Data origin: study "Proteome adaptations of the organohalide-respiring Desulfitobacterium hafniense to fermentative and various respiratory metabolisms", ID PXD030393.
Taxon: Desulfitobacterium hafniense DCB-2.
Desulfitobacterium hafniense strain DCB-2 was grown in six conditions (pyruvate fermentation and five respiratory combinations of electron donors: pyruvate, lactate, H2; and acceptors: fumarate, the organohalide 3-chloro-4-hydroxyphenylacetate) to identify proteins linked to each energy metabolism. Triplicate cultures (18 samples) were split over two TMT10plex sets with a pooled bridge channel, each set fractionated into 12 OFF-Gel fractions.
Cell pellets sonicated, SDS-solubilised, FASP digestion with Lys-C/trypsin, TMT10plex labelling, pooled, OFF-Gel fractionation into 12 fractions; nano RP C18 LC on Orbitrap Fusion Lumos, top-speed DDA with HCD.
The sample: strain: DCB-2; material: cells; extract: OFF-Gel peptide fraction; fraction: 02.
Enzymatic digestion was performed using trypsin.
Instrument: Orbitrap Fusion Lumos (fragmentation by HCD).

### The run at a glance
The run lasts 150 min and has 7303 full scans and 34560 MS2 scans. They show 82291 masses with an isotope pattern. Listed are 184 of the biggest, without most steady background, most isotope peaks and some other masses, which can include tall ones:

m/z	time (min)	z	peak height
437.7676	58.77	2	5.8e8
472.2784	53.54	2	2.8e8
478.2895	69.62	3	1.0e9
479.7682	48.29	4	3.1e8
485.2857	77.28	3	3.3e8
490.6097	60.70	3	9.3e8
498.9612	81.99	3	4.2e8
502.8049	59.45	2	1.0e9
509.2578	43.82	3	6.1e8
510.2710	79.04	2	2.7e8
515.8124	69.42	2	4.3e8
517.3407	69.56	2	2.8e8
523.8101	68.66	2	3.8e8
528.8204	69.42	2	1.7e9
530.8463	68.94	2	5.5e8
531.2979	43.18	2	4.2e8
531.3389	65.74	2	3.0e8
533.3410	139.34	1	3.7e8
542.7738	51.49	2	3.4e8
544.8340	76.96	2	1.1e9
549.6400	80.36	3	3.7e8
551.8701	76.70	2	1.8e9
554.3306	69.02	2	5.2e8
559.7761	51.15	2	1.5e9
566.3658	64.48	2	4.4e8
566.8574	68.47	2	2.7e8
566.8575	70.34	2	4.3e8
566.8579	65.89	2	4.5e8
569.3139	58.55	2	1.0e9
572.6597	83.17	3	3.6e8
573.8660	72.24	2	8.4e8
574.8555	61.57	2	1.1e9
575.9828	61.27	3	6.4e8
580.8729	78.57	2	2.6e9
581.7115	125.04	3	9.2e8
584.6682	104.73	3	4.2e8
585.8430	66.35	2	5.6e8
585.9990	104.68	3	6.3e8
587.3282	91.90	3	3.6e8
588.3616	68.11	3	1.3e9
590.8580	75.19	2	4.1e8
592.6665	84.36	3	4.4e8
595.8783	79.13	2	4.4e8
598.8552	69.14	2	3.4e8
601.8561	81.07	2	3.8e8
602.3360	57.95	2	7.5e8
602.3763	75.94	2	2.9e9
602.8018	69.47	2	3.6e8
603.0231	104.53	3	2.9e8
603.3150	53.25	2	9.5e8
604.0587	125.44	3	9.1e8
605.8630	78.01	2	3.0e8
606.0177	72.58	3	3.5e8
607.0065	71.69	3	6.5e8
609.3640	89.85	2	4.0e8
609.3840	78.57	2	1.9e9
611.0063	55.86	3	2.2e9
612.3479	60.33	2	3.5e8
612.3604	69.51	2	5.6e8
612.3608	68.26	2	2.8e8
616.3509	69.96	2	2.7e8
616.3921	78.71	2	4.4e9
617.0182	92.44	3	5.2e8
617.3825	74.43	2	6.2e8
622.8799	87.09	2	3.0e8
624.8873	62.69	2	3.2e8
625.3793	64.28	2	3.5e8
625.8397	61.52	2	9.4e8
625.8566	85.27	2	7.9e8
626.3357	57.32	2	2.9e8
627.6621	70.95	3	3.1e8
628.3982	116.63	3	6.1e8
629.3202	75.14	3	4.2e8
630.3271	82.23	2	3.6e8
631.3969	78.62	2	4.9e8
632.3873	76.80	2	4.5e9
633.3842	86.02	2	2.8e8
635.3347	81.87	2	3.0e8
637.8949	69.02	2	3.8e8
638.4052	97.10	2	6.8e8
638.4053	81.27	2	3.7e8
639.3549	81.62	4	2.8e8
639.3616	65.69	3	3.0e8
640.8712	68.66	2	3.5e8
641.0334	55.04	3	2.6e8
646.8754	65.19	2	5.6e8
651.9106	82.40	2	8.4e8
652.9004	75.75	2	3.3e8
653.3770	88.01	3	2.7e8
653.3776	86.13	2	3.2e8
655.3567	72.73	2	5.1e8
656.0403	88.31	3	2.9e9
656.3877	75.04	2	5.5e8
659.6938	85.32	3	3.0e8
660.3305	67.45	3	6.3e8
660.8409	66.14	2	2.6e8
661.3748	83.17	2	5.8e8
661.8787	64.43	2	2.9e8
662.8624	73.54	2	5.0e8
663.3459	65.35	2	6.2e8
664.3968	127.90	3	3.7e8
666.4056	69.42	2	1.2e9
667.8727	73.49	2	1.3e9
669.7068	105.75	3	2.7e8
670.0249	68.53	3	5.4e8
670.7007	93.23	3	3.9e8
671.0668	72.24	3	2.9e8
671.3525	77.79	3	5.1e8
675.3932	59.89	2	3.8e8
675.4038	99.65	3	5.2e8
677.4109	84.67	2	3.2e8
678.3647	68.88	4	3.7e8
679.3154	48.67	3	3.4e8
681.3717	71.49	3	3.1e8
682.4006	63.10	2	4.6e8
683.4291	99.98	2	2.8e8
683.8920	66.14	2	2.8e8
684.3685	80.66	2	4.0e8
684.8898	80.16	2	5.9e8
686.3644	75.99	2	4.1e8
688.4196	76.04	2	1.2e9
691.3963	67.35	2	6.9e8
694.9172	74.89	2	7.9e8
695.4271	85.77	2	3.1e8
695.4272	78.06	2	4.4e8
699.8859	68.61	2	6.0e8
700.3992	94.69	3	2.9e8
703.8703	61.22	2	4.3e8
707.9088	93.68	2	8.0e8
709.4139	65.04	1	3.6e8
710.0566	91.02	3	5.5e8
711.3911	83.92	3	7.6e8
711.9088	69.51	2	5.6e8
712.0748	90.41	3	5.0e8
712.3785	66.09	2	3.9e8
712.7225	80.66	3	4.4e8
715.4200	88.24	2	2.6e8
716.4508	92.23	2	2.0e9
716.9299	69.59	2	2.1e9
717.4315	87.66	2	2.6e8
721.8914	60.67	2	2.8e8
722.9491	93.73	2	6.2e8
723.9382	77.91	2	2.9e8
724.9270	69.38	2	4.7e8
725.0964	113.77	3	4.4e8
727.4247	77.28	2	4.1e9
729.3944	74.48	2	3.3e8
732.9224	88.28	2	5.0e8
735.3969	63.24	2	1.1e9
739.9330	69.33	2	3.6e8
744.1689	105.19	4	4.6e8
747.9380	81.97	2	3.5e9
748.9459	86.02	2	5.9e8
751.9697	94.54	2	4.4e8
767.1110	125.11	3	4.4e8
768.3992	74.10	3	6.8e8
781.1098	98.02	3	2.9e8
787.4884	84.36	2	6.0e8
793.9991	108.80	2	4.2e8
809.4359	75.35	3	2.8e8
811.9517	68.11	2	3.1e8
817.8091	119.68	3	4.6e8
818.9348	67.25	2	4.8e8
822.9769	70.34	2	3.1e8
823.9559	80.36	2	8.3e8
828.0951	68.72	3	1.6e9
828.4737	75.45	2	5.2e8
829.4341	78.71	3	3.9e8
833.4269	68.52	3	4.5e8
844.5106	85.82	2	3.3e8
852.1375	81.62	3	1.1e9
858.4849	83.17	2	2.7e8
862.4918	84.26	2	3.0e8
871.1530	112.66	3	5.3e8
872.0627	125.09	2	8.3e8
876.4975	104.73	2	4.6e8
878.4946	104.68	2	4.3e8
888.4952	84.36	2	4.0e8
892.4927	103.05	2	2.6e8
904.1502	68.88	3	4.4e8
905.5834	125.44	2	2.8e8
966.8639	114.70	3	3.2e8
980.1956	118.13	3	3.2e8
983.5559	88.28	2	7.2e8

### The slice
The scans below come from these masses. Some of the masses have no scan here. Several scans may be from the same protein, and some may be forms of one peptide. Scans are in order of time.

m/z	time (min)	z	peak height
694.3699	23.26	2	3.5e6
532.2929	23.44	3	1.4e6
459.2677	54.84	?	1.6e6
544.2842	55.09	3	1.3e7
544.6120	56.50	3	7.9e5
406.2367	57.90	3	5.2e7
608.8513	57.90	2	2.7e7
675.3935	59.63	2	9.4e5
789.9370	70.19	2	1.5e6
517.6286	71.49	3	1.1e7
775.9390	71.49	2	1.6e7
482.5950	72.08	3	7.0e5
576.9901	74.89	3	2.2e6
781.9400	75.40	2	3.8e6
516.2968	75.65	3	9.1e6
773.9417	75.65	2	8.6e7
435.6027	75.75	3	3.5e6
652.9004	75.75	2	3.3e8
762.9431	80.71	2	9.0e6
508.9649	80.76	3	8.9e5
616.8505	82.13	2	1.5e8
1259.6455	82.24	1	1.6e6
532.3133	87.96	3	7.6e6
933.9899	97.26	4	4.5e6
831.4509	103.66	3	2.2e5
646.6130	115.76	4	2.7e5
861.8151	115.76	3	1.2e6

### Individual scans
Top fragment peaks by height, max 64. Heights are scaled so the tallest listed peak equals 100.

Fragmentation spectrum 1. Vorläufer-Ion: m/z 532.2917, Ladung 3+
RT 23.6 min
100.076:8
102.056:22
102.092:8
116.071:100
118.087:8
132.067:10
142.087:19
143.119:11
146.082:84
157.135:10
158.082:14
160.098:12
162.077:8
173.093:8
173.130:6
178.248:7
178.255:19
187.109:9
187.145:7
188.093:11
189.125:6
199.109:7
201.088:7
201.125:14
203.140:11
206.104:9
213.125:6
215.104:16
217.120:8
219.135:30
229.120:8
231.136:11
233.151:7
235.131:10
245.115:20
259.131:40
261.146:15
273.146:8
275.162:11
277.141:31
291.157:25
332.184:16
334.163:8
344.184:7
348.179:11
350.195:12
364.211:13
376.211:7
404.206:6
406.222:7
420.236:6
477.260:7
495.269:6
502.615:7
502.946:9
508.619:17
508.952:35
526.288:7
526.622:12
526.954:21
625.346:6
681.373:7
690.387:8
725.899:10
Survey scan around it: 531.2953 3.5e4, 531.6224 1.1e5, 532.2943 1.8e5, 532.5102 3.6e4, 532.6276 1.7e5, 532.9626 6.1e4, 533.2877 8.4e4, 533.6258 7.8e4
Likeliest peptide: unidentified

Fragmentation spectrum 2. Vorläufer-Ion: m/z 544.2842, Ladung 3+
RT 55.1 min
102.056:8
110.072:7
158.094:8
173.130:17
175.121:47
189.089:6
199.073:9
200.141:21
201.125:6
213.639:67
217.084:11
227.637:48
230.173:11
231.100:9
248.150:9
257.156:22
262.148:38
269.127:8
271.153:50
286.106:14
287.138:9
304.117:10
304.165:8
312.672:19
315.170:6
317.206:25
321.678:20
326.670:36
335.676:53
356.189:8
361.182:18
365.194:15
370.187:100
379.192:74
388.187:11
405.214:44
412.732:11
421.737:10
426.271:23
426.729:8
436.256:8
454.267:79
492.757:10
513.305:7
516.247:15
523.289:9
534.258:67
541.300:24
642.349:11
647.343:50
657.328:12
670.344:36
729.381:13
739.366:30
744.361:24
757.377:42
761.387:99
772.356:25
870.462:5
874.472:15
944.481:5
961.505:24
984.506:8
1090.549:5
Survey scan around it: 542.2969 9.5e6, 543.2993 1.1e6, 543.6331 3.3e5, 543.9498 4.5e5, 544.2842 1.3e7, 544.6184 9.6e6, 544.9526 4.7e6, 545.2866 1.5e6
Likeliest peptide: [TMT6plex]-SHSESINIETER
How sure: 99%
Protein: Aspartate-semialdehyde dehydrogenase (asd, B8FQZ0)
Fragment annotation: 175.121 = y1; 304.165 = y2; 405.214 = y3; 534.258 = y4; 647.343 = y5; 761.387 = y6; 874.472 = y7; 961.505 = y8; 1090.549 = y9; 317.206 = b1; 454.267 = b2; 227.637 = b2^2; 541.300 = b3; 271.153 = b3^2; 670.344 = b4; 335.676 = b4^2; 757.377 = b5; 379.192 = b5^2; 870.462 = b6; 984.506 = b7; 492.757 = b7^2; 158.094 = y1-NH3; 287.138 = y2-NH3; 388.187 = y3-NH3; 516.247 = y4-H2O; 315.170 = y5-H2O^2; 744.361 = y6-NH3; 944.481 = y8-NH3; 436.256 = b2-H2O; 523.289 = b3-H2O; 262.148 = b3-H2O^2; 326.670 = b4-H2O^2; 739.366 = b5-H2O; 370.187 = b5-H2O^2; 426.729 = b6-H2O^2; 426.271 = a2; 513.305 = a3; 642.349 = a4; 729.381 = a5; 173.130 = internal-SI-CO; 189.089 = internal-SE-CO; 199.073 = internal-SE-H2O; 201.125 = internal-SI; 217.084 = internal-SE; 231.100 = internal-ET; 286.106 = internal-SES-H2O; 304.117 = internal-SES; 102.056 = imm. E; 110.072 = imm. H; 230.173 = tag ion

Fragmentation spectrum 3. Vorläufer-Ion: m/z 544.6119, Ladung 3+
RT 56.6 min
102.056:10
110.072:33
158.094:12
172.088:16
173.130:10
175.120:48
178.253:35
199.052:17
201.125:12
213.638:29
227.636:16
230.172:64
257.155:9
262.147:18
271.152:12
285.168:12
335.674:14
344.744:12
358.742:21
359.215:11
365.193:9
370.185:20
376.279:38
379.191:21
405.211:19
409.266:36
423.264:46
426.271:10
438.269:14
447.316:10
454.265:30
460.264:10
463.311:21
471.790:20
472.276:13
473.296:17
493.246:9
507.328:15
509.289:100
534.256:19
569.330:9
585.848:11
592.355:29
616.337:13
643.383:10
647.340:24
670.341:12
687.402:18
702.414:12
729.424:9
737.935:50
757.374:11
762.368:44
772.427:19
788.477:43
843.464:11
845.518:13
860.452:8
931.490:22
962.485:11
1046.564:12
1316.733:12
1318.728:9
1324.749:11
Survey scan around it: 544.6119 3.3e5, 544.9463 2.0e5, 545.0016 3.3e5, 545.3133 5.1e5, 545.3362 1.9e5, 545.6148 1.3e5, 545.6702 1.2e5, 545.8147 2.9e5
Relative to scan 2, the neutral mass is about 0.98 Da heavier. Shared peaks include that scan's b4, b4^2, b5, b5^2, y1, y3, y4 and y5. Shifted by that mass, divided by the ion's charge: that scan's b7^2 to 493.246, y6 to 762.368, y8 to 962.485.
Likeliest peptide: [TMT6plex]-SHSESIN[Deamidated]IETER
How sure: 99%
Protein: Aspartate-semialdehyde dehydrogenase (asd, B8FQZ0)
Fragment annotation: 175.120 = y1; 405.211 = y3; 534.256 = y4; 647.340 = y5; 762.368 = y6; 962.485 = y8; 454.265 = b2; 227.636 = b2^2; 271.152 = b3^2; 670.341 = b4; 335.674 = b4^2; 757.374 = b5; 379.191 = b5^2; 493.246 = b7^2; 158.094 = y1-NH3; 262.147 = b3-H2O^2; 370.185 = b5-H2O^2; 426.271 = a2; 102.056 = imm. E; 110.072 = imm. H; 230.172 = tag ion

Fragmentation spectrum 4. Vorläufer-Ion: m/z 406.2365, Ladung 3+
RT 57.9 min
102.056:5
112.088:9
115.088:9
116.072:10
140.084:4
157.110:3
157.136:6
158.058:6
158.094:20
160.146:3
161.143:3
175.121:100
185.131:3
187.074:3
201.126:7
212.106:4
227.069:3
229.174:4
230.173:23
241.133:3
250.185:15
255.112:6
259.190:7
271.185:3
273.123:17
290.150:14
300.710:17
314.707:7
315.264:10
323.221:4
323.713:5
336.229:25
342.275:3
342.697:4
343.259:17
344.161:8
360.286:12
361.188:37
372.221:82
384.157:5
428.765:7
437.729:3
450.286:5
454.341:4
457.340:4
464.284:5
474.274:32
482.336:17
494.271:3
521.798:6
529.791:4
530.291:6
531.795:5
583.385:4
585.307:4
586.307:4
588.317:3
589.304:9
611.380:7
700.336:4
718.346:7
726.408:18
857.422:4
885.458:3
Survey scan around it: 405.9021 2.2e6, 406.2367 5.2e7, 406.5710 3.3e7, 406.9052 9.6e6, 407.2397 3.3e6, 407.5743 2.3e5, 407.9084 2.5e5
Likeliest peptide: [TMT6plex]-IREDLADR
How sure: 99%
Protein: Dak phosphatase (Dhaf_3837, B8FS65)
Fragment annotation: 175.121 = y1; 290.150 = y2; 361.188 = y3; 474.274 = y4; 589.304 = y5; 718.346 = y6; 437.729 = y7^2; 343.259 = b1; 250.185 = b2^2; 314.707 = b3^2; 372.221 = b4^2; 428.765 = b5^2; 464.284 = b6^2; 521.798 = b7^2; 157.110 = y1-H2O; 158.094 = y1-NH3; 273.123 = y2-NH3; 344.161 = y3-NH3; 700.336 = y6-H2O; 857.422 = y7-NH3; 482.336 = b2-NH3; 611.380 = b3-NH3; 726.408 = b4-NH3; 315.264 = a1; 157.136 = internal-LA-CO; 185.131 = internal-LA; 187.074 = internal-AD; 102.056 = imm. E; 112.088 = imm. R-NH3; 230.173 = tag ion

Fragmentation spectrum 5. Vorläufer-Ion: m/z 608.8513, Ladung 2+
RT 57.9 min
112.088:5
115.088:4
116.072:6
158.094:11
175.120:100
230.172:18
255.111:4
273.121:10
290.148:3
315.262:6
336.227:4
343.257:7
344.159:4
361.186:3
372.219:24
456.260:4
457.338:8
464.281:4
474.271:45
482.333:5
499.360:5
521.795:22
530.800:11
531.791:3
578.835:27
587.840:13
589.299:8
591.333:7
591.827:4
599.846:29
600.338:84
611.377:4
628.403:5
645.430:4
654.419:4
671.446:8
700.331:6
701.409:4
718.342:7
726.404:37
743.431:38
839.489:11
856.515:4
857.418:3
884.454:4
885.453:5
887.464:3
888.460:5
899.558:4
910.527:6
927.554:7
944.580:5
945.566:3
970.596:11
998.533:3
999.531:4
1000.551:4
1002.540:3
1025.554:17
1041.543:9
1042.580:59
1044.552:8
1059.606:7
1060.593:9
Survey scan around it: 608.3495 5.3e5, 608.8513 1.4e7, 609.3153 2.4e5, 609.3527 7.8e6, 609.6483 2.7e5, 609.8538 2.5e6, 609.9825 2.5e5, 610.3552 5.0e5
Same neutral mass as scan 4, in a different charge state and at about the same time. Recurring here: scan 4's b6^2, b7^2, y1, y2, y3, y4, y5 and y6.
Likeliest peptide: [TMT6plex]-IREDLADR
How sure: 99%
Protein: Dak phosphatase (Dhaf_3837, B8FS65)
Fragment annotation: 175.120 = y1; 290.148 = y2; 361.186 = y3; 474.271 = y4; 589.299 = y5; 718.342 = y6; 343.257 = b1; 499.360 = b2; 628.403 = b3; 743.431 = b4; 372.219 = b4^2; 856.515 = b5; 927.554 = b6; 464.281 = b6^2; 1042.580 = b7; 521.795 = b7^2; 158.094 = y1-NH3; 273.121 = y2-NH3; 344.159 = y3-NH3; 456.260 = y4-H2O; 700.331 = y6-H2O; 857.418 = y7-NH3; 482.333 = b2-NH3; 611.377 = b3-NH3; 726.404 = b4-NH3; 839.489 = b5-NH3; 910.527 = b6-NH3; 1025.554 = b7-NH3; 315.262 = a1; 899.558 = a6; 599.846 = precursor-H2O^2; 600.338 = precursor-NH3^2; 112.088 = imm. R-NH3; 230.172 = tag ion

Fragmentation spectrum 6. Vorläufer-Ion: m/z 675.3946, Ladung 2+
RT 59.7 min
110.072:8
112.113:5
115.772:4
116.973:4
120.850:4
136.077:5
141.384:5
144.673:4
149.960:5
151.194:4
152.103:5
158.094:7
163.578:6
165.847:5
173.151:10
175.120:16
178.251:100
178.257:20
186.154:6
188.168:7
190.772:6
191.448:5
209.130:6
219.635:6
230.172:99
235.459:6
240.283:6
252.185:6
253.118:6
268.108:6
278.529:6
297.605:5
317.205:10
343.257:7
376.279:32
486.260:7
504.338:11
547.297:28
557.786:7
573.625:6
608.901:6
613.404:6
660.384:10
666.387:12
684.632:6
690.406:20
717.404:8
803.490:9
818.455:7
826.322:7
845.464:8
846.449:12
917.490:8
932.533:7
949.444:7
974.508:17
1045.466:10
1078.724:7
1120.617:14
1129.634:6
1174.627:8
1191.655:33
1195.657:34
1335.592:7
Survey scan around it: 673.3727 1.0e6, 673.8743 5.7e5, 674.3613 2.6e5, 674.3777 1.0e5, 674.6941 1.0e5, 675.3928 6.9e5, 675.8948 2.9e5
Likeliest peptide: [TMT6plex]-STELGEQK[TMT6plex]
How sure: 99%
Protein: Amino acid permease (Dhaf_4627, B8FXM7)
Fragment annotation: 376.279 = y1; 504.338 = y2; 690.406 = y4; 803.490 = y5; 932.533 = y6; 317.205 = b1; 547.297 = b3; 660.384 = b4; 717.404 = b5; 846.449 = b6; 974.508 = b7; 818.455 = a6; 666.387 = precursor-H2O^2; 230.172 = tag ion

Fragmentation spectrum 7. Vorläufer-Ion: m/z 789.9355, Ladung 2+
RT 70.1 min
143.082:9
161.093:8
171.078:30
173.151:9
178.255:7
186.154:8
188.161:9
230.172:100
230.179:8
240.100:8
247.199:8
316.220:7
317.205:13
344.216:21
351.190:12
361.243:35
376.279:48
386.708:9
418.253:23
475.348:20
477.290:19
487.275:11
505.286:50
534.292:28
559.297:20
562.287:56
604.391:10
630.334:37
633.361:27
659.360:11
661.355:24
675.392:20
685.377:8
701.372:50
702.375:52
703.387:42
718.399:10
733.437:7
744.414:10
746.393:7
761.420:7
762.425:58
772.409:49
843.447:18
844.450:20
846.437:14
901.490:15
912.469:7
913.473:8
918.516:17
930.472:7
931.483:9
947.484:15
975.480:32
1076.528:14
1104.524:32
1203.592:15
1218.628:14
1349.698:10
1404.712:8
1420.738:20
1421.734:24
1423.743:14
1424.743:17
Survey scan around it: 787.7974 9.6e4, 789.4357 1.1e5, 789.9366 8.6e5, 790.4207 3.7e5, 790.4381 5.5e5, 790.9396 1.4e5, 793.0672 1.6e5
Likeliest peptide: [TMT6plex]-NW[Dioxidation]VQGEEVK[TMT6plex]
How sure: 90%
Protein: Aspartate-semialdehyde dehydrogenase (asd, B8FQZ0)
Fragment annotation: 376.279 = y1; 475.348 = y2; 604.391 = y3; 733.437 = y4; 918.516 = y6; 344.216 = b1; 562.287 = b2; 661.355 = b3; 846.437 = b5; 975.480 = b6; 1104.524 = b7; 1203.592 = b8; 901.490 = y6-NH3; 1218.628 = y8-NH3; 316.220 = a1; 534.292 = a2; 633.361 = a3; 947.484 = a6; 1076.528 = a7; 230.172 = tag ion

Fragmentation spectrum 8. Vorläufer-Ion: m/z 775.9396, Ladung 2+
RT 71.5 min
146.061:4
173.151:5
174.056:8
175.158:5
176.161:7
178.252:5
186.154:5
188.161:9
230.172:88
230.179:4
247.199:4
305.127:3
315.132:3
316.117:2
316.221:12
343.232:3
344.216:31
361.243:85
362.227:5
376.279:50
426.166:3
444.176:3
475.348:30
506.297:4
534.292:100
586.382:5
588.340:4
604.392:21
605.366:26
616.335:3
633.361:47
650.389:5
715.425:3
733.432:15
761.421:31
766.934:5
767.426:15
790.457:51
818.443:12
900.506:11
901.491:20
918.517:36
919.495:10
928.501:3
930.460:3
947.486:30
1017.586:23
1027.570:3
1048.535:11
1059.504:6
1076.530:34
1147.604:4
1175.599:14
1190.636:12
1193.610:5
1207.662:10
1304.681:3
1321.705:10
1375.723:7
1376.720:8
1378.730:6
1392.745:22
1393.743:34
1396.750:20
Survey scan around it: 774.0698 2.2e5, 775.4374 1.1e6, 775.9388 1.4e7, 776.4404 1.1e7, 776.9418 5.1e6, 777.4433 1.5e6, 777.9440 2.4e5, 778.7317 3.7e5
Against scan 7, this peptide measures about 27.99 Da lighter. The peaks in common include that scan's b1, y1, y2, y3, y4 and y6. Shifted by that mass: scan 7's b2 to 534.292, b3 to 633.361, b5 to 818.443, b6 to 947.486, b7 to 1076.530.
Likeliest peptide: [TMT6plex]-NW[Trp->Kynurenin]VQGEEVK[TMT6plex]
How sure: 90%
Protein: Aspartate-semialdehyde dehydrogenase (asd, B8FQZ0)
Fragment annotation: 376.279 = y1; 475.348 = y2; 604.392 = y3; 733.432 = y4; 790.457 = y5; 918.517 = y6; 1017.586 = y7; 1207.662 = y8; 344.216 = b1; 534.292 = b2; 633.361 = b3; 761.421 = b4; 818.443 = b5; 947.486 = b6; 1076.530 = b7; 1175.599 = b8; 586.382 = y3-H2O; 715.425 = y4-H2O; 900.506 = y6-H2O; 901.491 = y6-NH3; 1190.636 = y8-NH3; 616.335 = b3-NH3; 930.460 = b6-NH3; 1059.504 = b7-NH3; 316.221 = a1; 506.297 = a2; 605.366 = a3; 919.495 = a6; 1048.535 = a7; 1147.604 = a8; 766.934 = precursor-H2O^2; 767.426 = precursor-NH3^2; 315.132 = internal-QGE; 316.117 = internal-GEE; 444.176 = internal-QGEE; 230.172 = tag ion

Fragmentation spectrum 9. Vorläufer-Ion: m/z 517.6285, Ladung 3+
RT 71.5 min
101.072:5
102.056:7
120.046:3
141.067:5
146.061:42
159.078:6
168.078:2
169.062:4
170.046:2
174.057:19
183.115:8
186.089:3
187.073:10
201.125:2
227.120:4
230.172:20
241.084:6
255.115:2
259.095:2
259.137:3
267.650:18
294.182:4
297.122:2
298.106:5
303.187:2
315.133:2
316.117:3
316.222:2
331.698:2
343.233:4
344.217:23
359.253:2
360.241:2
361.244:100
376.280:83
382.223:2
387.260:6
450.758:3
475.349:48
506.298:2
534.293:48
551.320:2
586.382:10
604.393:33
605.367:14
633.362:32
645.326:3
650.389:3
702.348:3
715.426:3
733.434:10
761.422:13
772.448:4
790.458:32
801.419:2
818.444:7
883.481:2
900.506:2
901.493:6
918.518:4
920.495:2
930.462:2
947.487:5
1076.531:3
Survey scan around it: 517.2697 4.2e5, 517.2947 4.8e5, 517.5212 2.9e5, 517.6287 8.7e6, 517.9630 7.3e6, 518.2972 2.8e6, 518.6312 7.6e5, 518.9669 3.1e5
The same neutral mass as scan 8, at another charge and at about the same time. The peaks in common include that scan's b6, b7, y1, y2, y3, y4, y5 and y6.
Likeliest peptide: [TMT6plex]-NW[Trp->Kynurenin]VQGEEVK[TMT6plex]
How sure: 90%
Protein: Aspartate-semialdehyde dehydrogenase (asd, B8FQZ0)
Fragment annotation: 376.280 = y1; 475.349 = y2; 604.393 = y3; 733.434 = y4; 790.458 = y5; 918.518 = y6; 344.217 = b1; 534.293 = b2; 633.362 = b3; 761.422 = b4; 818.444 = b5; 947.487 = b6; 1076.531 = b7; 359.253 = y1-NH3; 586.382 = y3-H2O; 715.426 = y4-H2O; 772.448 = y5-H2O; 900.506 = y6-H2O; 901.493 = y6-NH3; 450.758 = y6-H2O^2; 801.419 = b5-NH3; 930.462 = b6-NH3; 316.222 = a1; 506.298 = a2; 605.367 = a3; 159.078 = internal-GE-CO; 169.062 = internal-GE-H2O; 186.089 = internal-QG; 187.073 = internal-GE; 241.084 = internal-EE-H2O; 259.095 = internal-EE; 297.122 = internal-QGE-H2O; 298.106 = internal-GEE-H2O; 315.133 = internal-QGE; 316.117 = internal-GEE; 101.072 = imm. Q; 102.056 = imm. E; 230.172 = tag ion

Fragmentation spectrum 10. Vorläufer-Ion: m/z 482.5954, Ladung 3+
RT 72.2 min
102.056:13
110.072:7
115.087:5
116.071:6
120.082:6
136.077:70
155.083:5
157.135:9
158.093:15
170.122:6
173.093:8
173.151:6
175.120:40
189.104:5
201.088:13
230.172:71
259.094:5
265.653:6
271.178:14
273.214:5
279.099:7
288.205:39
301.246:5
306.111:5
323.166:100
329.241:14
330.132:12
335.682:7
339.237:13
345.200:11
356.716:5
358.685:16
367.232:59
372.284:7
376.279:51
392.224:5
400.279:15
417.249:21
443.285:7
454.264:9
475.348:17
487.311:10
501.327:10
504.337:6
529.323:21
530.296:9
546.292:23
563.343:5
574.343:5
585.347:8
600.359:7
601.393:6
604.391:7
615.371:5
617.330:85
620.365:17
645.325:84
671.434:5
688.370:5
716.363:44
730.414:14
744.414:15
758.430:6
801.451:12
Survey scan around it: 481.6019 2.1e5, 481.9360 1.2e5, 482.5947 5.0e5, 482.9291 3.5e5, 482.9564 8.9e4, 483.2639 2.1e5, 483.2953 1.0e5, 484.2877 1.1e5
Likeliest peptide: [TMT6plex]-HYDAIAEELR
How sure: 99%
Protein: Amino acid permease (Dhaf_4627, B8FXM7)
Fragment annotation: 175.120 = y1; 288.205 = y2; 417.249 = y3; 546.292 = y4; 617.330 = y5; 730.414 = y6; 801.451 = y7; 367.232 = b1; 530.296 = b2; 265.653 = b2^2; 645.325 = b3; 323.166 = b3^2; 716.363 = b4; 358.685 = b4^2; 158.093 = y1-NH3; 271.178 = y2-NH3; 392.224 = y7-H2O^2; 339.237 = a1; 688.370 = a4; 173.093 = internal-AE-CO; 201.088 = internal-AE; 259.094 = internal-EE; 279.099 = internal-YD; 330.132 = internal-AEE; 102.056 = imm. E; 110.072 = imm. H; 136.077 = imm. Y; 230.172 = tag ion

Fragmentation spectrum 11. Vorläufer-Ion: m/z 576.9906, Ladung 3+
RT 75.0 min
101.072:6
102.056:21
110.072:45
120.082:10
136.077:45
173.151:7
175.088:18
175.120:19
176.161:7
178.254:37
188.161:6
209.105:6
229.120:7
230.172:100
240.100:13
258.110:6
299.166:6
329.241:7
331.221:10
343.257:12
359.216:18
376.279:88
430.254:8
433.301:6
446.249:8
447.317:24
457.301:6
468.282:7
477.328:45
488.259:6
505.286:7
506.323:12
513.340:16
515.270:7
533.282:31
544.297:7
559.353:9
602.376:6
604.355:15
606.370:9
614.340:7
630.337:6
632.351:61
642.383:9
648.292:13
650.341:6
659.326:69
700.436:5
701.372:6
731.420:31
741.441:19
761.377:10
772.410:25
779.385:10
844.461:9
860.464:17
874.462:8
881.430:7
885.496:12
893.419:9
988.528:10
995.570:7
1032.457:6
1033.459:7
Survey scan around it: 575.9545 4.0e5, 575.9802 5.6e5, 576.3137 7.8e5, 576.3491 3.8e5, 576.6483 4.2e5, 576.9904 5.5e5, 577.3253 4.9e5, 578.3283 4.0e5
Likeliest peptide: [TMT6plex]-ESSVVEQYTTK[TMT6plex]
How sure: 99%
Protein: Putative restriction endonuclease domain-containing protein (Dhaf_4198, B8FTW3)
Fragment annotation: 376.279 = y1; 477.328 = y2; 741.441 = y4; 359.216 = b1; 446.249 = b2; 533.282 = b3; 632.351 = b4; 731.420 = b5; 860.464 = b6; 988.528 = b7; 515.270 = b3-H2O; 614.340 = b4-H2O; 331.221 = a1; 505.286 = a3; 604.355 = a4; 101.072 = imm. Q; 102.056 = imm. E; 136.077 = imm. Y; 230.172 = tag ion
Probable co-eluting peptide: [TMT6plex]-EEC[Carbamidomethyl]ILLHETK[TMT6plex], 3+, precursor 577.33. Ions: 488.259 = b2; 606.370 = y3; 648.292 = b3; 761.377 = b4; 874.462 = b5

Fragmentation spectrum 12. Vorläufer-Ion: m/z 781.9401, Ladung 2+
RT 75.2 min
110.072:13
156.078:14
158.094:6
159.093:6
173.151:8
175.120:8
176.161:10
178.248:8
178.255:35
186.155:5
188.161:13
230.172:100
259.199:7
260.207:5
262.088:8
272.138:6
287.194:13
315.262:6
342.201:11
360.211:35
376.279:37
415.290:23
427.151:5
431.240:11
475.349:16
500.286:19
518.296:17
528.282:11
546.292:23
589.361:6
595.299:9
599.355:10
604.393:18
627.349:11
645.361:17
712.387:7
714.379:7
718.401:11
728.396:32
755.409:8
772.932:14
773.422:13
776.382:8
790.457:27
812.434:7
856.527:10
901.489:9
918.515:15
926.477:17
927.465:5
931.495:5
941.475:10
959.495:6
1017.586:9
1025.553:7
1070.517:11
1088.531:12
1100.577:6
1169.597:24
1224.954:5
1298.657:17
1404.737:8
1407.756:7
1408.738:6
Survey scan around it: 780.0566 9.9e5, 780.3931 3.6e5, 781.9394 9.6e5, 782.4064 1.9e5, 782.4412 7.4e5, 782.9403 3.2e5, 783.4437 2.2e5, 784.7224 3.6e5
Likeliest peptide: not identified

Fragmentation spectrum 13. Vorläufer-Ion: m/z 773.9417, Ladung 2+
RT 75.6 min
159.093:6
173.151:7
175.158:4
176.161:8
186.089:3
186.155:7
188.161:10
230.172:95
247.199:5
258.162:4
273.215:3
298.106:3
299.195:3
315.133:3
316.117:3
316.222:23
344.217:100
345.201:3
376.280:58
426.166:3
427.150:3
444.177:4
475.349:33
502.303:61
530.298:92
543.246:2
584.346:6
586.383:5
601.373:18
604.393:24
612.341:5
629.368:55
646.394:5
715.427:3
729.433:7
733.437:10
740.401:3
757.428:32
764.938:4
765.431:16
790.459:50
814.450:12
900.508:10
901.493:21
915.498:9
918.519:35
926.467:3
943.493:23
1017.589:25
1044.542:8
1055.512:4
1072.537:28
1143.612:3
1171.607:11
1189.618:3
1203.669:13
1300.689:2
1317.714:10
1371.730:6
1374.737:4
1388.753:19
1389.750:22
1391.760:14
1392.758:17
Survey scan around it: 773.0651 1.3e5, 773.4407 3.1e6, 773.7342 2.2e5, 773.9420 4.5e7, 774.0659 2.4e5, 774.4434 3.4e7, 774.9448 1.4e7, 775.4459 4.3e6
Relative to scan 9, this peptide measures about 3.99 Da lighter. Recurring here: scan 9's b1, y1, y2, y3, y4, y5 and y6. Moved by the same mass: that scan's b2 to 530.298, b3 to 629.368, b4 to 757.428, b5 to 814.450, b6 to 943.493.
Likeliest peptide: [TMT6plex]-NWVQGEEVK[TMT6plex]
How sure: 99%
Protein: Aspartate-semialdehyde dehydrogenase (asd, B8FQZ0)
Fragment annotation: 376.280 = y1; 475.349 = y2; 604.393 = y3; 733.437 = y4; 790.459 = y5; 918.519 = y6; 1017.589 = y7; 1203.669 = y8; 344.217 = b1; 530.298 = b2; 629.368 = b3; 757.428 = b4; 814.450 = b5; 943.493 = b6; 1072.537 = b7; 1171.607 = b8; 586.383 = y3-H2O; 715.427 = y4-H2O; 900.508 = y6-H2O; 901.493 = y6-NH3; 612.341 = b3-NH3; 740.401 = b4-NH3; 926.467 = b6-NH3; 1055.512 = b7-NH3; 316.222 = a1; 502.303 = a2; 601.373 = a3; 729.433 = a4; 915.498 = a6; 1044.542 = a7; 1143.612 = a8; 764.938 = precursor-H2O^2; 765.431 = precursor-NH3^2; 186.089 = internal-QG; 298.106 = internal-GEE-H2O; 315.133 = internal-QGE; 316.117 = internal-GEE; 444.177 = internal-QGEE; 159.093 = imm. W; 230.172 = tag ion

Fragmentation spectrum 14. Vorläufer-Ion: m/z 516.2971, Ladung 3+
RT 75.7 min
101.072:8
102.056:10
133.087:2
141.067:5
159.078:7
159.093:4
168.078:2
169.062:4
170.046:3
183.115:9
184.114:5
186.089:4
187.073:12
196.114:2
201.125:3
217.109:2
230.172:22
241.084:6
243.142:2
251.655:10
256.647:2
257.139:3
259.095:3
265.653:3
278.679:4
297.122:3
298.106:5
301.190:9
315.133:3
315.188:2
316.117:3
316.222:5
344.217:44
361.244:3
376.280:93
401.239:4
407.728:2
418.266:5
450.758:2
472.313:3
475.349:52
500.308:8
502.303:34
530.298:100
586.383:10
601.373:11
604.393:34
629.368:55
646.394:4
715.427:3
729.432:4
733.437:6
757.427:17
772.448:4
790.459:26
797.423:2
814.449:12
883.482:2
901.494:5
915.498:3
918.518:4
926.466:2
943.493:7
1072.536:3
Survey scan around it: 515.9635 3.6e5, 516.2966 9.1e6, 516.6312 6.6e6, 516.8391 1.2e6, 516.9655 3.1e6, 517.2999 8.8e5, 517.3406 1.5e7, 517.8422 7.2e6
Same neutral mass as scan 13, at another charge and at about the same time. Shared peaks include scan 13's b6, b7, y1, y2, y3, y4, y5 and y6.
Likeliest peptide: [TMT6plex]-NWVQGEEVK[TMT6plex]
How sure: 99%
Protein: Aspartate-semialdehyde dehydrogenase (asd, B8FQZ0)
Fragment annotation: 376.280 = y1; 475.349 = y2; 604.393 = y3; 733.437 = y4; 790.459 = y5; 918.518 = y6; 344.217 = b1; 530.298 = b2; 629.368 = b3; 757.427 = b4; 814.449 = b5; 943.493 = b6; 1072.536 = b7; 586.383 = y3-H2O; 715.427 = y4-H2O; 772.448 = y5-H2O; 901.494 = y6-NH3; 450.758 = y6-H2O^2; 797.423 = b5-NH3; 926.466 = b6-NH3; 316.222 = a1; 502.303 = a2; 601.373 = a3; 729.432 = a4; 915.498 = a6; 159.078 = internal-GE-CO; 169.062 = internal-GE-H2O; 186.089 = internal-QG; 187.073 = internal-GE; 241.084 = internal-EE-H2O; 259.095 = internal-EE; 297.122 = internal-QGE-H2O; 298.106 = internal-GEE-H2O; 315.133 = internal-QGE; 316.117 = internal-GEE; 101.072 = imm. Q; 102.056 = imm. E; 159.093 = imm. W; 230.172 = tag ion

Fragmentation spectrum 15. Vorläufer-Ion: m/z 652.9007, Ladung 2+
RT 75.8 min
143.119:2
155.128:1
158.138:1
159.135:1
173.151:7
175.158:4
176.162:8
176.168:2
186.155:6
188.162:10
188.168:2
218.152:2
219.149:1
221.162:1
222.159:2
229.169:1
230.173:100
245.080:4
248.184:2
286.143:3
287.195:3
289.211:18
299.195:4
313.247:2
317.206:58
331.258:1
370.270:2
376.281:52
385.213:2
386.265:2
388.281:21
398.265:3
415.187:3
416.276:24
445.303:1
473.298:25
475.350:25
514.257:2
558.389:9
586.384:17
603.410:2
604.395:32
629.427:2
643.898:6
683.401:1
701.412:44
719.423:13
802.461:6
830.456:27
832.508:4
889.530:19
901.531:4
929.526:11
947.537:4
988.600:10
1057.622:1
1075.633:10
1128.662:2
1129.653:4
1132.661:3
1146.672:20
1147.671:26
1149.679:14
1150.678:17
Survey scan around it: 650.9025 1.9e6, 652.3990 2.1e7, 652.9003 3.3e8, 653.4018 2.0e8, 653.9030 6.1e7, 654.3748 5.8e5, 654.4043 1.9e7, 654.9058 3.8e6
Likeliest peptide: [TMT6plex]-SVGLDEVK[TMT6plex]
How sure: 99%
Protein: Aspartate-semialdehyde dehydrogenase (asd, B8FQZ0)
Fragment annotation: 376.281 = y1; 475.350 = y2; 604.395 = y3; 719.423 = y4; 832.508 = y5; 889.530 = y6; 988.600 = y7; 317.206 = b1; 416.276 = b2; 473.298 = b3; 586.384 = b4; 701.412 = b5; 830.456 = b6; 929.526 = b7; 398.265 = b2-H2O; 683.401 = b5-H2O; 289.211 = a1; 388.281 = a2; 445.303 = a3; 558.389 = a4; 802.461 = a6; 901.531 = a7; 643.898 = precursor-H2O^2; 245.080 = internal-DE; 286.143 = internal-GLD; 385.213 = internal-VGLD; 415.187 = internal-GLDE; 230.173 = tag ion

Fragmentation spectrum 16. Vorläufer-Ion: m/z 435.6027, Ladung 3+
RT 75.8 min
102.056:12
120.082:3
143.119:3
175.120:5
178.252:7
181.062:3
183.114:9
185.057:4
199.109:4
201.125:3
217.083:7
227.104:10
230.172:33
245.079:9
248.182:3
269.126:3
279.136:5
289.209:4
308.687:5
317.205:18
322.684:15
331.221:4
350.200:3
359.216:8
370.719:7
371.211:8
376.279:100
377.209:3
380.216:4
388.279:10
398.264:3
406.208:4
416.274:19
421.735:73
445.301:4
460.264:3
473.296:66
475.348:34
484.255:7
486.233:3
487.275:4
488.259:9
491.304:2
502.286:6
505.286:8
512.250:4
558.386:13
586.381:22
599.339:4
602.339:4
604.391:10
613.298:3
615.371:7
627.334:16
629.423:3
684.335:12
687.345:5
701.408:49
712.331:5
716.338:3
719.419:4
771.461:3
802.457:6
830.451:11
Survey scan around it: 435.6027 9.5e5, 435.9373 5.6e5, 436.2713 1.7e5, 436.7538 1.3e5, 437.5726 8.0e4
The same neutral mass as scan 15, at another charge and at about the same time. Shared peaks include scan 15's b3, b4, b5, b6, y1, y2, y3 and y4.
Likeliest peptide: [TMT6plex]-SVGLDEVK[TMT6plex]
How sure: 99%
Protein: Aspartate-semialdehyde dehydrogenase (asd, B8FQZ0)
Fragment annotation: 376.279 = y1; 475.348 = y2; 604.391 = y3; 719.419 = y4; 317.205 = b1; 416.274 = b2; 473.296 = b3; 586.381 = b4; 701.408 = b5; 830.451 = b6; 398.264 = b2-H2O; 289.209 = a1; 388.279 = a2; 445.301 = a3; 558.386 = a4; 802.457 = a6; 217.083 = internal-DE-CO; 245.079 = internal-DE; 102.056 = imm. E; 230.172 = tag ion

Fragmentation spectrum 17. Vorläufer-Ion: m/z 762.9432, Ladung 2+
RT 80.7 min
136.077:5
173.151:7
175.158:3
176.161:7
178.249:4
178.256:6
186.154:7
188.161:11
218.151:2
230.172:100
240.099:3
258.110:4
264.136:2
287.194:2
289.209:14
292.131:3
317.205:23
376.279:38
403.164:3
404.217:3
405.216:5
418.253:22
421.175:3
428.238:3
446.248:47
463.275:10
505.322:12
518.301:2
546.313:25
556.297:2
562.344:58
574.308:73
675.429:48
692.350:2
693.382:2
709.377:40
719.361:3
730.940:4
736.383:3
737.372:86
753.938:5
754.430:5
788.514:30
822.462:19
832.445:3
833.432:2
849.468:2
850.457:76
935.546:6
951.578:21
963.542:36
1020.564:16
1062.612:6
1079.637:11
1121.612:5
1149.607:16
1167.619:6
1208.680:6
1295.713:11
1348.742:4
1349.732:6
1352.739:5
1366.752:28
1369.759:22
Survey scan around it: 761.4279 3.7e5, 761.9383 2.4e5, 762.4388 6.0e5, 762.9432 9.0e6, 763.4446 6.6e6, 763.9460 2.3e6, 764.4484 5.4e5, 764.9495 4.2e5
Likeliest peptide: [TMT6plex]-SEQYLLGEK[TMT6plex]
How sure: 99%
Protein: Putative Se/S carrier protein-like domain-containing protein (Dhaf_3909, B8FSD6)
Fragment annotation: 376.279 = y1; 505.322 = y2; 562.344 = y3; 675.429 = y4; 788.514 = y5; 951.578 = y6; 1079.637 = y7; 1208.680 = y8; 317.205 = b1; 446.248 = b2; 574.308 = b3; 737.372 = b4; 850.457 = b5; 963.542 = b6; 1020.564 = b7; 1149.607 = b8; 1062.612 = y7-NH3; 428.238 = b2-H2O; 556.297 = b3-H2O; 719.361 = b4-H2O; 832.445 = b5-H2O; 833.432 = b5-NH3; 289.209 = a1; 418.253 = a2; 546.313 = a3; 709.377 = a4; 822.462 = a5; 935.546 = a6; 1121.612 = a8; 753.938 = precursor-H2O^2; 754.430 = precursor-NH3^2; 240.099 = internal-EQ-H2O; 258.110 = internal-EQ; 264.136 = internal-QY-CO; 292.131 = internal-QY; 403.164 = internal-EQY-H2O; 405.216 = internal-QYL; 421.175 = internal-EQY; 518.301 = internal-QYLL; 136.077 = imm. Y; 230.172 = tag ion

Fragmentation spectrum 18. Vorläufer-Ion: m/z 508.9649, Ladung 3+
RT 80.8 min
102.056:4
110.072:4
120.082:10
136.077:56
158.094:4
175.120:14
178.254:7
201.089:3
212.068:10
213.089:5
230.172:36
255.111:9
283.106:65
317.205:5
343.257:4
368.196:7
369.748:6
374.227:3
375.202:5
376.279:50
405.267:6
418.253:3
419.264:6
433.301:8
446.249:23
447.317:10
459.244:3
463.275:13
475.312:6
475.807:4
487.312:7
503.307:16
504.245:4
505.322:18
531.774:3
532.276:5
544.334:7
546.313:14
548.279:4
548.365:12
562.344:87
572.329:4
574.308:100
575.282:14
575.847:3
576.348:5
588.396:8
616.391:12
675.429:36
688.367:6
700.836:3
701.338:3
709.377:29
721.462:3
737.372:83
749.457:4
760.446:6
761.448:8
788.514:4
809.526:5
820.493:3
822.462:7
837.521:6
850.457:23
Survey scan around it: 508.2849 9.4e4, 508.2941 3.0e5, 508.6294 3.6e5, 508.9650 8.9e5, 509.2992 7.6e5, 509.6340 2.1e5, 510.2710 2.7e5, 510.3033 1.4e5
The same neutral mass as scan 17, in a different charge state and at about the same time. The peaks in common include that scan's b3, b4, b5, y1, y2, y3, y4 and y5.
Likeliest peptide: [TMT6plex]-SEQYLLGEK[TMT6plex]
How sure: 99%
Protein: Putative Se/S carrier protein-like domain-containing protein (Dhaf_3909, B8FSD6)
Fragment annotation: 376.279 = y1; 505.322 = y2; 562.344 = y3; 675.429 = y4; 788.514 = y5; 317.205 = b1; 446.249 = b2; 574.308 = b3; 737.372 = b4; 850.457 = b5; 487.312 = y2-H2O; 544.334 = y3-H2O; 418.253 = a2; 546.313 = a3; 709.377 = a4; 822.462 = a5; 102.056 = imm. E; 136.077 = imm. Y; 230.172 = tag ion

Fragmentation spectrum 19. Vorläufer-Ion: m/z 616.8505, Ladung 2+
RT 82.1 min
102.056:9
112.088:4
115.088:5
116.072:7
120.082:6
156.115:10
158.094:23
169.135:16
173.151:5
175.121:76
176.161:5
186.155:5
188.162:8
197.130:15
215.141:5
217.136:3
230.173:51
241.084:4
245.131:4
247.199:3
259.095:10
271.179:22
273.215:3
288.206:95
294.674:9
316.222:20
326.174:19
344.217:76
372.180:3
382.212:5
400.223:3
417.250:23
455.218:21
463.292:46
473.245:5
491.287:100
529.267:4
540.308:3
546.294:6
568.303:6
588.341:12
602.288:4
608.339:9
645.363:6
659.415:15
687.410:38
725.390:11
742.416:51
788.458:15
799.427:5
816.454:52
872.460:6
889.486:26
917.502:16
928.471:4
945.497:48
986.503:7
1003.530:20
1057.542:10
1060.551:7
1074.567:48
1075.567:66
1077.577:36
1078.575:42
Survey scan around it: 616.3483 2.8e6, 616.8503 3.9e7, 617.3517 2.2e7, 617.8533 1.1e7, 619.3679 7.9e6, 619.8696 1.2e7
Likeliest peptide: [TMT6plex]-NFPVEELR
How sure: 99%
Protein: Aspartate-semialdehyde dehydrogenase (asd, B8FQZ0)
Fragment annotation: 175.121 = y1; 288.206 = y2; 417.250 = y3; 546.294 = y4; 645.363 = y5; 742.416 = y6; 889.486 = y7; 344.217 = b1; 491.287 = b2; 588.341 = b3; 687.410 = b4; 816.454 = b5; 945.497 = b6; 158.094 = y1-NH3; 271.179 = y2-NH3; 400.223 = y3-NH3; 529.267 = y4-NH3; 725.390 = y6-NH3; 872.460 = y7-NH3; 799.427 = b5-NH3; 928.471 = b6-NH3; 316.222 = a1; 463.292 = a2; 659.415 = a4; 788.458 = a5; 917.502 = a6; 608.339 = precursor-NH3^2; 169.135 = internal-PV-CO; 197.130 = internal-PV; 217.136 = internal-FP-CO; 241.084 = internal-EE-H2O; 245.131 = internal-FP; 259.095 = internal-EE; 326.174 = internal-PVE; 372.180 = internal-EEL; 455.218 = internal-PVEE; 473.245 = internal-FPVE; 568.303 = internal-PVEEL; 102.056 = imm. E; 112.088 = imm. R-NH3; 120.082 = imm. F; 230.173 = tag ion

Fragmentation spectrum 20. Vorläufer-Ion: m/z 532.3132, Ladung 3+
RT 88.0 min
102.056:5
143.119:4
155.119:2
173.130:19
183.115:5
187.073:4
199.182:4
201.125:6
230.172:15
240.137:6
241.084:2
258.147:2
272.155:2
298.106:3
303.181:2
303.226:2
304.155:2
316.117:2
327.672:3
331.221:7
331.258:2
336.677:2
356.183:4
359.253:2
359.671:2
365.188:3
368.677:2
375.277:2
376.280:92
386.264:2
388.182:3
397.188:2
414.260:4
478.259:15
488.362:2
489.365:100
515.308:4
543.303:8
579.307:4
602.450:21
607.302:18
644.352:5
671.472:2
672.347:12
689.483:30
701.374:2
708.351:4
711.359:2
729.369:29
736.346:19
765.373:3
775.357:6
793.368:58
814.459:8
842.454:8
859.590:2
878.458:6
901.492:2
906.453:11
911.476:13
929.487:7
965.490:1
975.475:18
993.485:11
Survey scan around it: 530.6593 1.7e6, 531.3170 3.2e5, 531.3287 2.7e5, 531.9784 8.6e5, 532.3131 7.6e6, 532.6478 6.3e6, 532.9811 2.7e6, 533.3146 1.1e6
Likeliest peptide: [TMT6plex]-TM[Oxidation]EEGLSLIK[TMT6plex]
How sure: 99%
Protein: Dak phosphatase (Dhaf_3837, B8FS65)
Fragment annotation: 376.280 = y1; 489.365 = y2; 602.450 = y3; 689.483 = y4; 859.590 = y6; 331.221 = b1; 478.259 = b2; 607.302 = b3; 736.346 = b4; 793.368 = b5; 906.453 = b6; 993.485 = b7; 359.253 = y1-NH3; 671.472 = y4-H2O; 414.260 = b2-CH4SO; 543.303 = b3-CH4SO; 672.347 = b4-CH4SO; 729.369 = b5-CH4SO; 775.357 = b5-H2O; 842.454 = b6-CH4SO; 929.487 = b7-CH4SO; 975.475 = b7-H2O; 303.226 = a1; 579.307 = a3; 708.351 = a4; 765.373 = a5; 878.458 = a6; 965.490 = a7; 173.130 = internal-LS-CO; 183.115 = internal-LS-H2O; 187.073 = internal-EG; 201.125 = internal-LS; 240.137 = internal-GLS-H2O; 258.147 = internal-GLS; 298.106 = internal-EEG-H2O; 316.117 = internal-EEG; 102.056 = imm. E; 230.172 = tag ion

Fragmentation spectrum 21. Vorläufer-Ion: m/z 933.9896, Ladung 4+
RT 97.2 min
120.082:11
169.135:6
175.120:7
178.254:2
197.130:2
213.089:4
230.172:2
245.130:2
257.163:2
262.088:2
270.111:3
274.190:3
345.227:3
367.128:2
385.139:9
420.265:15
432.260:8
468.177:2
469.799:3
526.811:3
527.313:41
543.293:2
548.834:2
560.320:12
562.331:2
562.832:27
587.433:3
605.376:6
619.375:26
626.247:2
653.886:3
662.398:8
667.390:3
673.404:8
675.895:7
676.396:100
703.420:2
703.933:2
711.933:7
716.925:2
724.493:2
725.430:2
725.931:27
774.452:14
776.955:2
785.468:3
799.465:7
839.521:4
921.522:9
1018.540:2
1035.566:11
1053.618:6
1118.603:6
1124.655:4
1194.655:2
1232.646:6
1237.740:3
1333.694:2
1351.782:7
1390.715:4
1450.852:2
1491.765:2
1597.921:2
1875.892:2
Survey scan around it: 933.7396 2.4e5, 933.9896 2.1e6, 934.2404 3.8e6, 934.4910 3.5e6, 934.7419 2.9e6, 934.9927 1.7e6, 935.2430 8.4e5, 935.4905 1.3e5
Likeliest peptide: [TMT6plex]-K[TMT6plex]HDVDALNVFPVPDGDTGTNM[Oxidation]NFTIQSAVR
How sure: 99%
Protein: Dak phosphatase (Dhaf_3837, B8FS65)
Fragment annotation: 175.120 = y1; 274.190 = y2; 345.227 = y3; 432.260 = y4; 560.320 = y5; 673.404 = y6; 774.452 = y7; 921.522 = y8; 1035.566 = y9; 587.433 = b1; 724.493 = b2; 839.521 = b3; 420.265 = b3^2; 469.799 = b4^2; 1053.618 = b5; 527.313 = b5^2; 1124.655 = b6; 562.832 = b6^2; 1237.740 = b7; 619.375 = b7^2; 1351.782 = b8; 676.396 = b8^2; 1450.852 = b9; 725.931 = b9^2; 1597.921 = b10; 799.465 = b10^2; 257.163 = y2-NH3; 543.293 = y5-NH3; 1018.540 = y9-NH3; 1118.603 = y10-CH4SO; 1232.646 = y11-CH4SO; 1333.694 = y12-CH4SO; 1390.715 = y13-CH4SO; 1491.765 = y14-CH4SO; 1875.892 = y18-CH4SO; 667.390 = b8-H2O^2; 716.925 = b9-H2O^2; 169.135 = internal-PV-CO; 197.130 = internal-PV; 213.089 = internal-PD; 245.130 = internal-FP; 262.088 = internal-NM[Oxidation]; 270.111 = internal-PDG; 385.139 = internal-PDGD; 120.082 = imm. F; 230.172 = tag ion

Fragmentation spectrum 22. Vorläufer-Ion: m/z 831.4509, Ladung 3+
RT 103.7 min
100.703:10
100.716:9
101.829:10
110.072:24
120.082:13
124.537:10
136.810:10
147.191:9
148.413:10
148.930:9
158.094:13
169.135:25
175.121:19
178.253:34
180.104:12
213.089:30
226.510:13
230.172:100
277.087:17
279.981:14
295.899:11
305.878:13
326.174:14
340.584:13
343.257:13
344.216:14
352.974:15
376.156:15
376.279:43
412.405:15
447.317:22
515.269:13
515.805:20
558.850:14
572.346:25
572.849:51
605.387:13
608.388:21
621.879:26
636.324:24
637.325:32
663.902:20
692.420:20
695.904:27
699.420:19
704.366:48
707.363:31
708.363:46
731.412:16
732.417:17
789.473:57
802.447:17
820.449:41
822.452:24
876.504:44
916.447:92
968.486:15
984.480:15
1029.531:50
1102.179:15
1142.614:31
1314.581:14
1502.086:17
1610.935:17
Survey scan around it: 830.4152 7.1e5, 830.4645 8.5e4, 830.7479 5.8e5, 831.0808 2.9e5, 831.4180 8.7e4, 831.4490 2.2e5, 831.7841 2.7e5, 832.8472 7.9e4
Likeliest peptide: [TMT6plex]-GC[Carbamidomethyl]LGSPDLIM[Oxidation]EVVSPSSAAK[TMT6plex]
How sure: 99%
Protein: Putative restriction endonuclease domain-containing protein (Dhaf_4198, B8FTW3)
Fragment annotation: 376.279 = y1; 447.317 = y2; 605.387 = y4; 692.420 = y5; 789.473 = y6; 876.504 = y7; 704.366 = b5; 916.447 = b7; 1029.531 = b8; 1142.614 = b9; 326.174 = internal-PDL; 376.156 = internal-M[Oxidation]EV; 230.172 = tag ion

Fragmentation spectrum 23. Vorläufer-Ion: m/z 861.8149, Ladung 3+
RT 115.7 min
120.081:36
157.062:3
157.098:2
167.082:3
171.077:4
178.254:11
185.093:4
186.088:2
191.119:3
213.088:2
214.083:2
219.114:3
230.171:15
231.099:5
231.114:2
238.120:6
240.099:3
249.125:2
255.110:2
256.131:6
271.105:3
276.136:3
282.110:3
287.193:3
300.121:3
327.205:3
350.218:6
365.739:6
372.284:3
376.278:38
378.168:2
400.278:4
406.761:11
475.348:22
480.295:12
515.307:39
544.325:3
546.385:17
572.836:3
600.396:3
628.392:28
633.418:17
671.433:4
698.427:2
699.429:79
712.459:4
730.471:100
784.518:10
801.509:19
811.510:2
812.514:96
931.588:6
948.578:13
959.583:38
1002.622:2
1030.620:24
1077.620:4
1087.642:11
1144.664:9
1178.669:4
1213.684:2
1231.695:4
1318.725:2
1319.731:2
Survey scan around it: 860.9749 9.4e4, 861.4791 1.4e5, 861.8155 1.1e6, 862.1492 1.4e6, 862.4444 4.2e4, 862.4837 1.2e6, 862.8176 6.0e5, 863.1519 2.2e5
Likeliest peptide: [TMT6plex]-GIDIALFAGGSSSTEFAPSAVK[TMT6plex]
How sure: 99%
Protein: Aspartate-semialdehyde dehydrogenase (asd, B8FQZ0)
Fragment annotation: 376.278 = y1; 475.348 = y2; 546.385 = y3; 633.418 = y4; 730.471 = y5; 365.739 = y5^2; 801.509 = y6; 948.578 = y7; 1077.620 = y8; 1178.669 = y9; 287.193 = b1; 400.278 = b2; 515.307 = b3; 628.392 = b4; 699.429 = b5; 812.514 = b6; 959.583 = b7; 1030.620 = b8; 1087.642 = b9; 1144.664 = b10; 1231.695 = b11; 1318.725 = b12; 712.459 = y5-H2O; 1213.684 = b11-H2O; 372.284 = a2; 600.396 = a4; 671.433 = a5; 784.518 = a6; 931.588 = a7; 1002.622 = a8; 157.098 = internal-PS-CO; 167.082 = internal-PS-H2O; 185.093 = internal-PS; 186.088 = internal-AGG; 191.119 = internal-FA-CO; 213.088 = internal-TE-H2O; 219.114 = internal-FA; 231.099 = internal-TE; 238.120 = internal-APS-H2O; 256.131 = internal-APS; 276.136 = internal-FAG; 378.168 = internal-TEF; 120.081 = imm. F; 230.171 = tag ion; 1319.731 = b12 M+1

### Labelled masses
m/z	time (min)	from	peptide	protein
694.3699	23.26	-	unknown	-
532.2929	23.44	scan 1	unknown	-
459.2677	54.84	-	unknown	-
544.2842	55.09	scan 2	[TMT6plex]-SHSESINIETER	asd
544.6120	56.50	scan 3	[TMT6plex]-SHSESIN[Deamidated]IETER	asd
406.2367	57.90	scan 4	[TMT6plex]-IREDLADR	Dak phosphatase (B8FS65)
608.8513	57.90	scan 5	[TMT6plex]-IREDLADR	Dak phosphatase (B8FS65)
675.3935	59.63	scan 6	[TMT6plex]-STELGEQK[TMT6plex]	Amino acid permease (B8FXM7)
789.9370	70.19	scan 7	[TMT6plex]-NW[Dioxidation]VQGEEVK[TMT6plex]	asd
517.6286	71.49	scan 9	[TMT6plex]-NW[Trp->Kynurenin]VQGEEVK[TMT6plex]	asd
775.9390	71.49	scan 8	[TMT6plex]-NW[Trp->Kynurenin]VQGEEVK[TMT6plex]	asd
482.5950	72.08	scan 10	[TMT6plex]-HYDAIAEELR	Amino acid permease (B8FXM7)
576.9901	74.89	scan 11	[TMT6plex]-ESSVVEQYTTK[TMT6plex]	Putative restriction endonuclease domain-containing protein (B8FTW3)
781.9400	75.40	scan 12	unknown	-
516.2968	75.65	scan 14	[TMT6plex]-NWVQGEEVK[TMT6plex]	asd
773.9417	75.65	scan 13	[TMT6plex]-NWVQGEEVK[TMT6plex]	asd
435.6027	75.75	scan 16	[TMT6plex]-SVGLDEVK[TMT6plex]	asd
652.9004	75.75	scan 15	[TMT6plex]-SVGLDEVK[TMT6plex]	asd
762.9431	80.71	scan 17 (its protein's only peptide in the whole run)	[TMT6plex]-SEQYLLGEK[TMT6plex]	Putative Se/S carrier protein-like domain-containing protein (B8FSD6) (rests on one peptide)
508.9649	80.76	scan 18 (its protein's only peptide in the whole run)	[TMT6plex]-SEQYLLGEK[TMT6plex]	Putative Se/S carrier protein-like domain-containing protein (B8FSD6) (rests on one peptide)
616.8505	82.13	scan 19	[TMT6plex]-NFPVEELR	asd
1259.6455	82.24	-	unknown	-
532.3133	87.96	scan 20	[TMT6plex]-TM[Oxidation]EEGLSLIK[TMT6plex]	Dak phosphatase (B8FS65)
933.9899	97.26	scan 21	[TMT6plex]-K[TMT6plex]HDVDALNVFPVPDGDTGTNM[Oxidation]NFTIQSAVR	Dak phosphatase (B8FS65)
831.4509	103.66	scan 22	[TMT6plex]-GC[Carbamidomethyl]LGSPDLIM[Oxidation]EVVSPSSAAK[TMT6plex]	Putative restriction endonuclease domain-containing protein (B8FTW3)
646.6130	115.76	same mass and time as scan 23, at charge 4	[TMT6plex]-GIDIALFAGGSSSTEFAPSAVK[TMT6plex]	asd
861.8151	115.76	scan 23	[TMT6plex]-GIDIALFAGGSSSTEFAPSAVK[TMT6plex]	asd

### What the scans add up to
- Scans 2, 3, 7, 8, 9, 13, 14, 15, 16, 19 and 23: 5 peptides of Aspartate-semialdehyde dehydrogenase (asd, B8FQZ0). These scans cover residues 25-32, 63-84, 172-180 and 238-257 of its 329 residues.
- Scans 4, 5, 20 and 21: 3 peptides of Dak phosphatase (Dhaf_3837, B8FS65). These scans cover residues 29-58, 256-263 and 448-457 of its 560 residues.
- Scans 6 and 10: 2 peptides of Amino acid permease (Dhaf_4627, B8FXM7). These scans cover residues 16-23 and 452-461 of its 608 residues.
- Scans 11 and 22: 2 peptides of Putative restriction endonuclease domain-containing protein (Dhaf_4198, B8FTW3). These scans cover residues 7-17 and 112-131 of its 207 residues.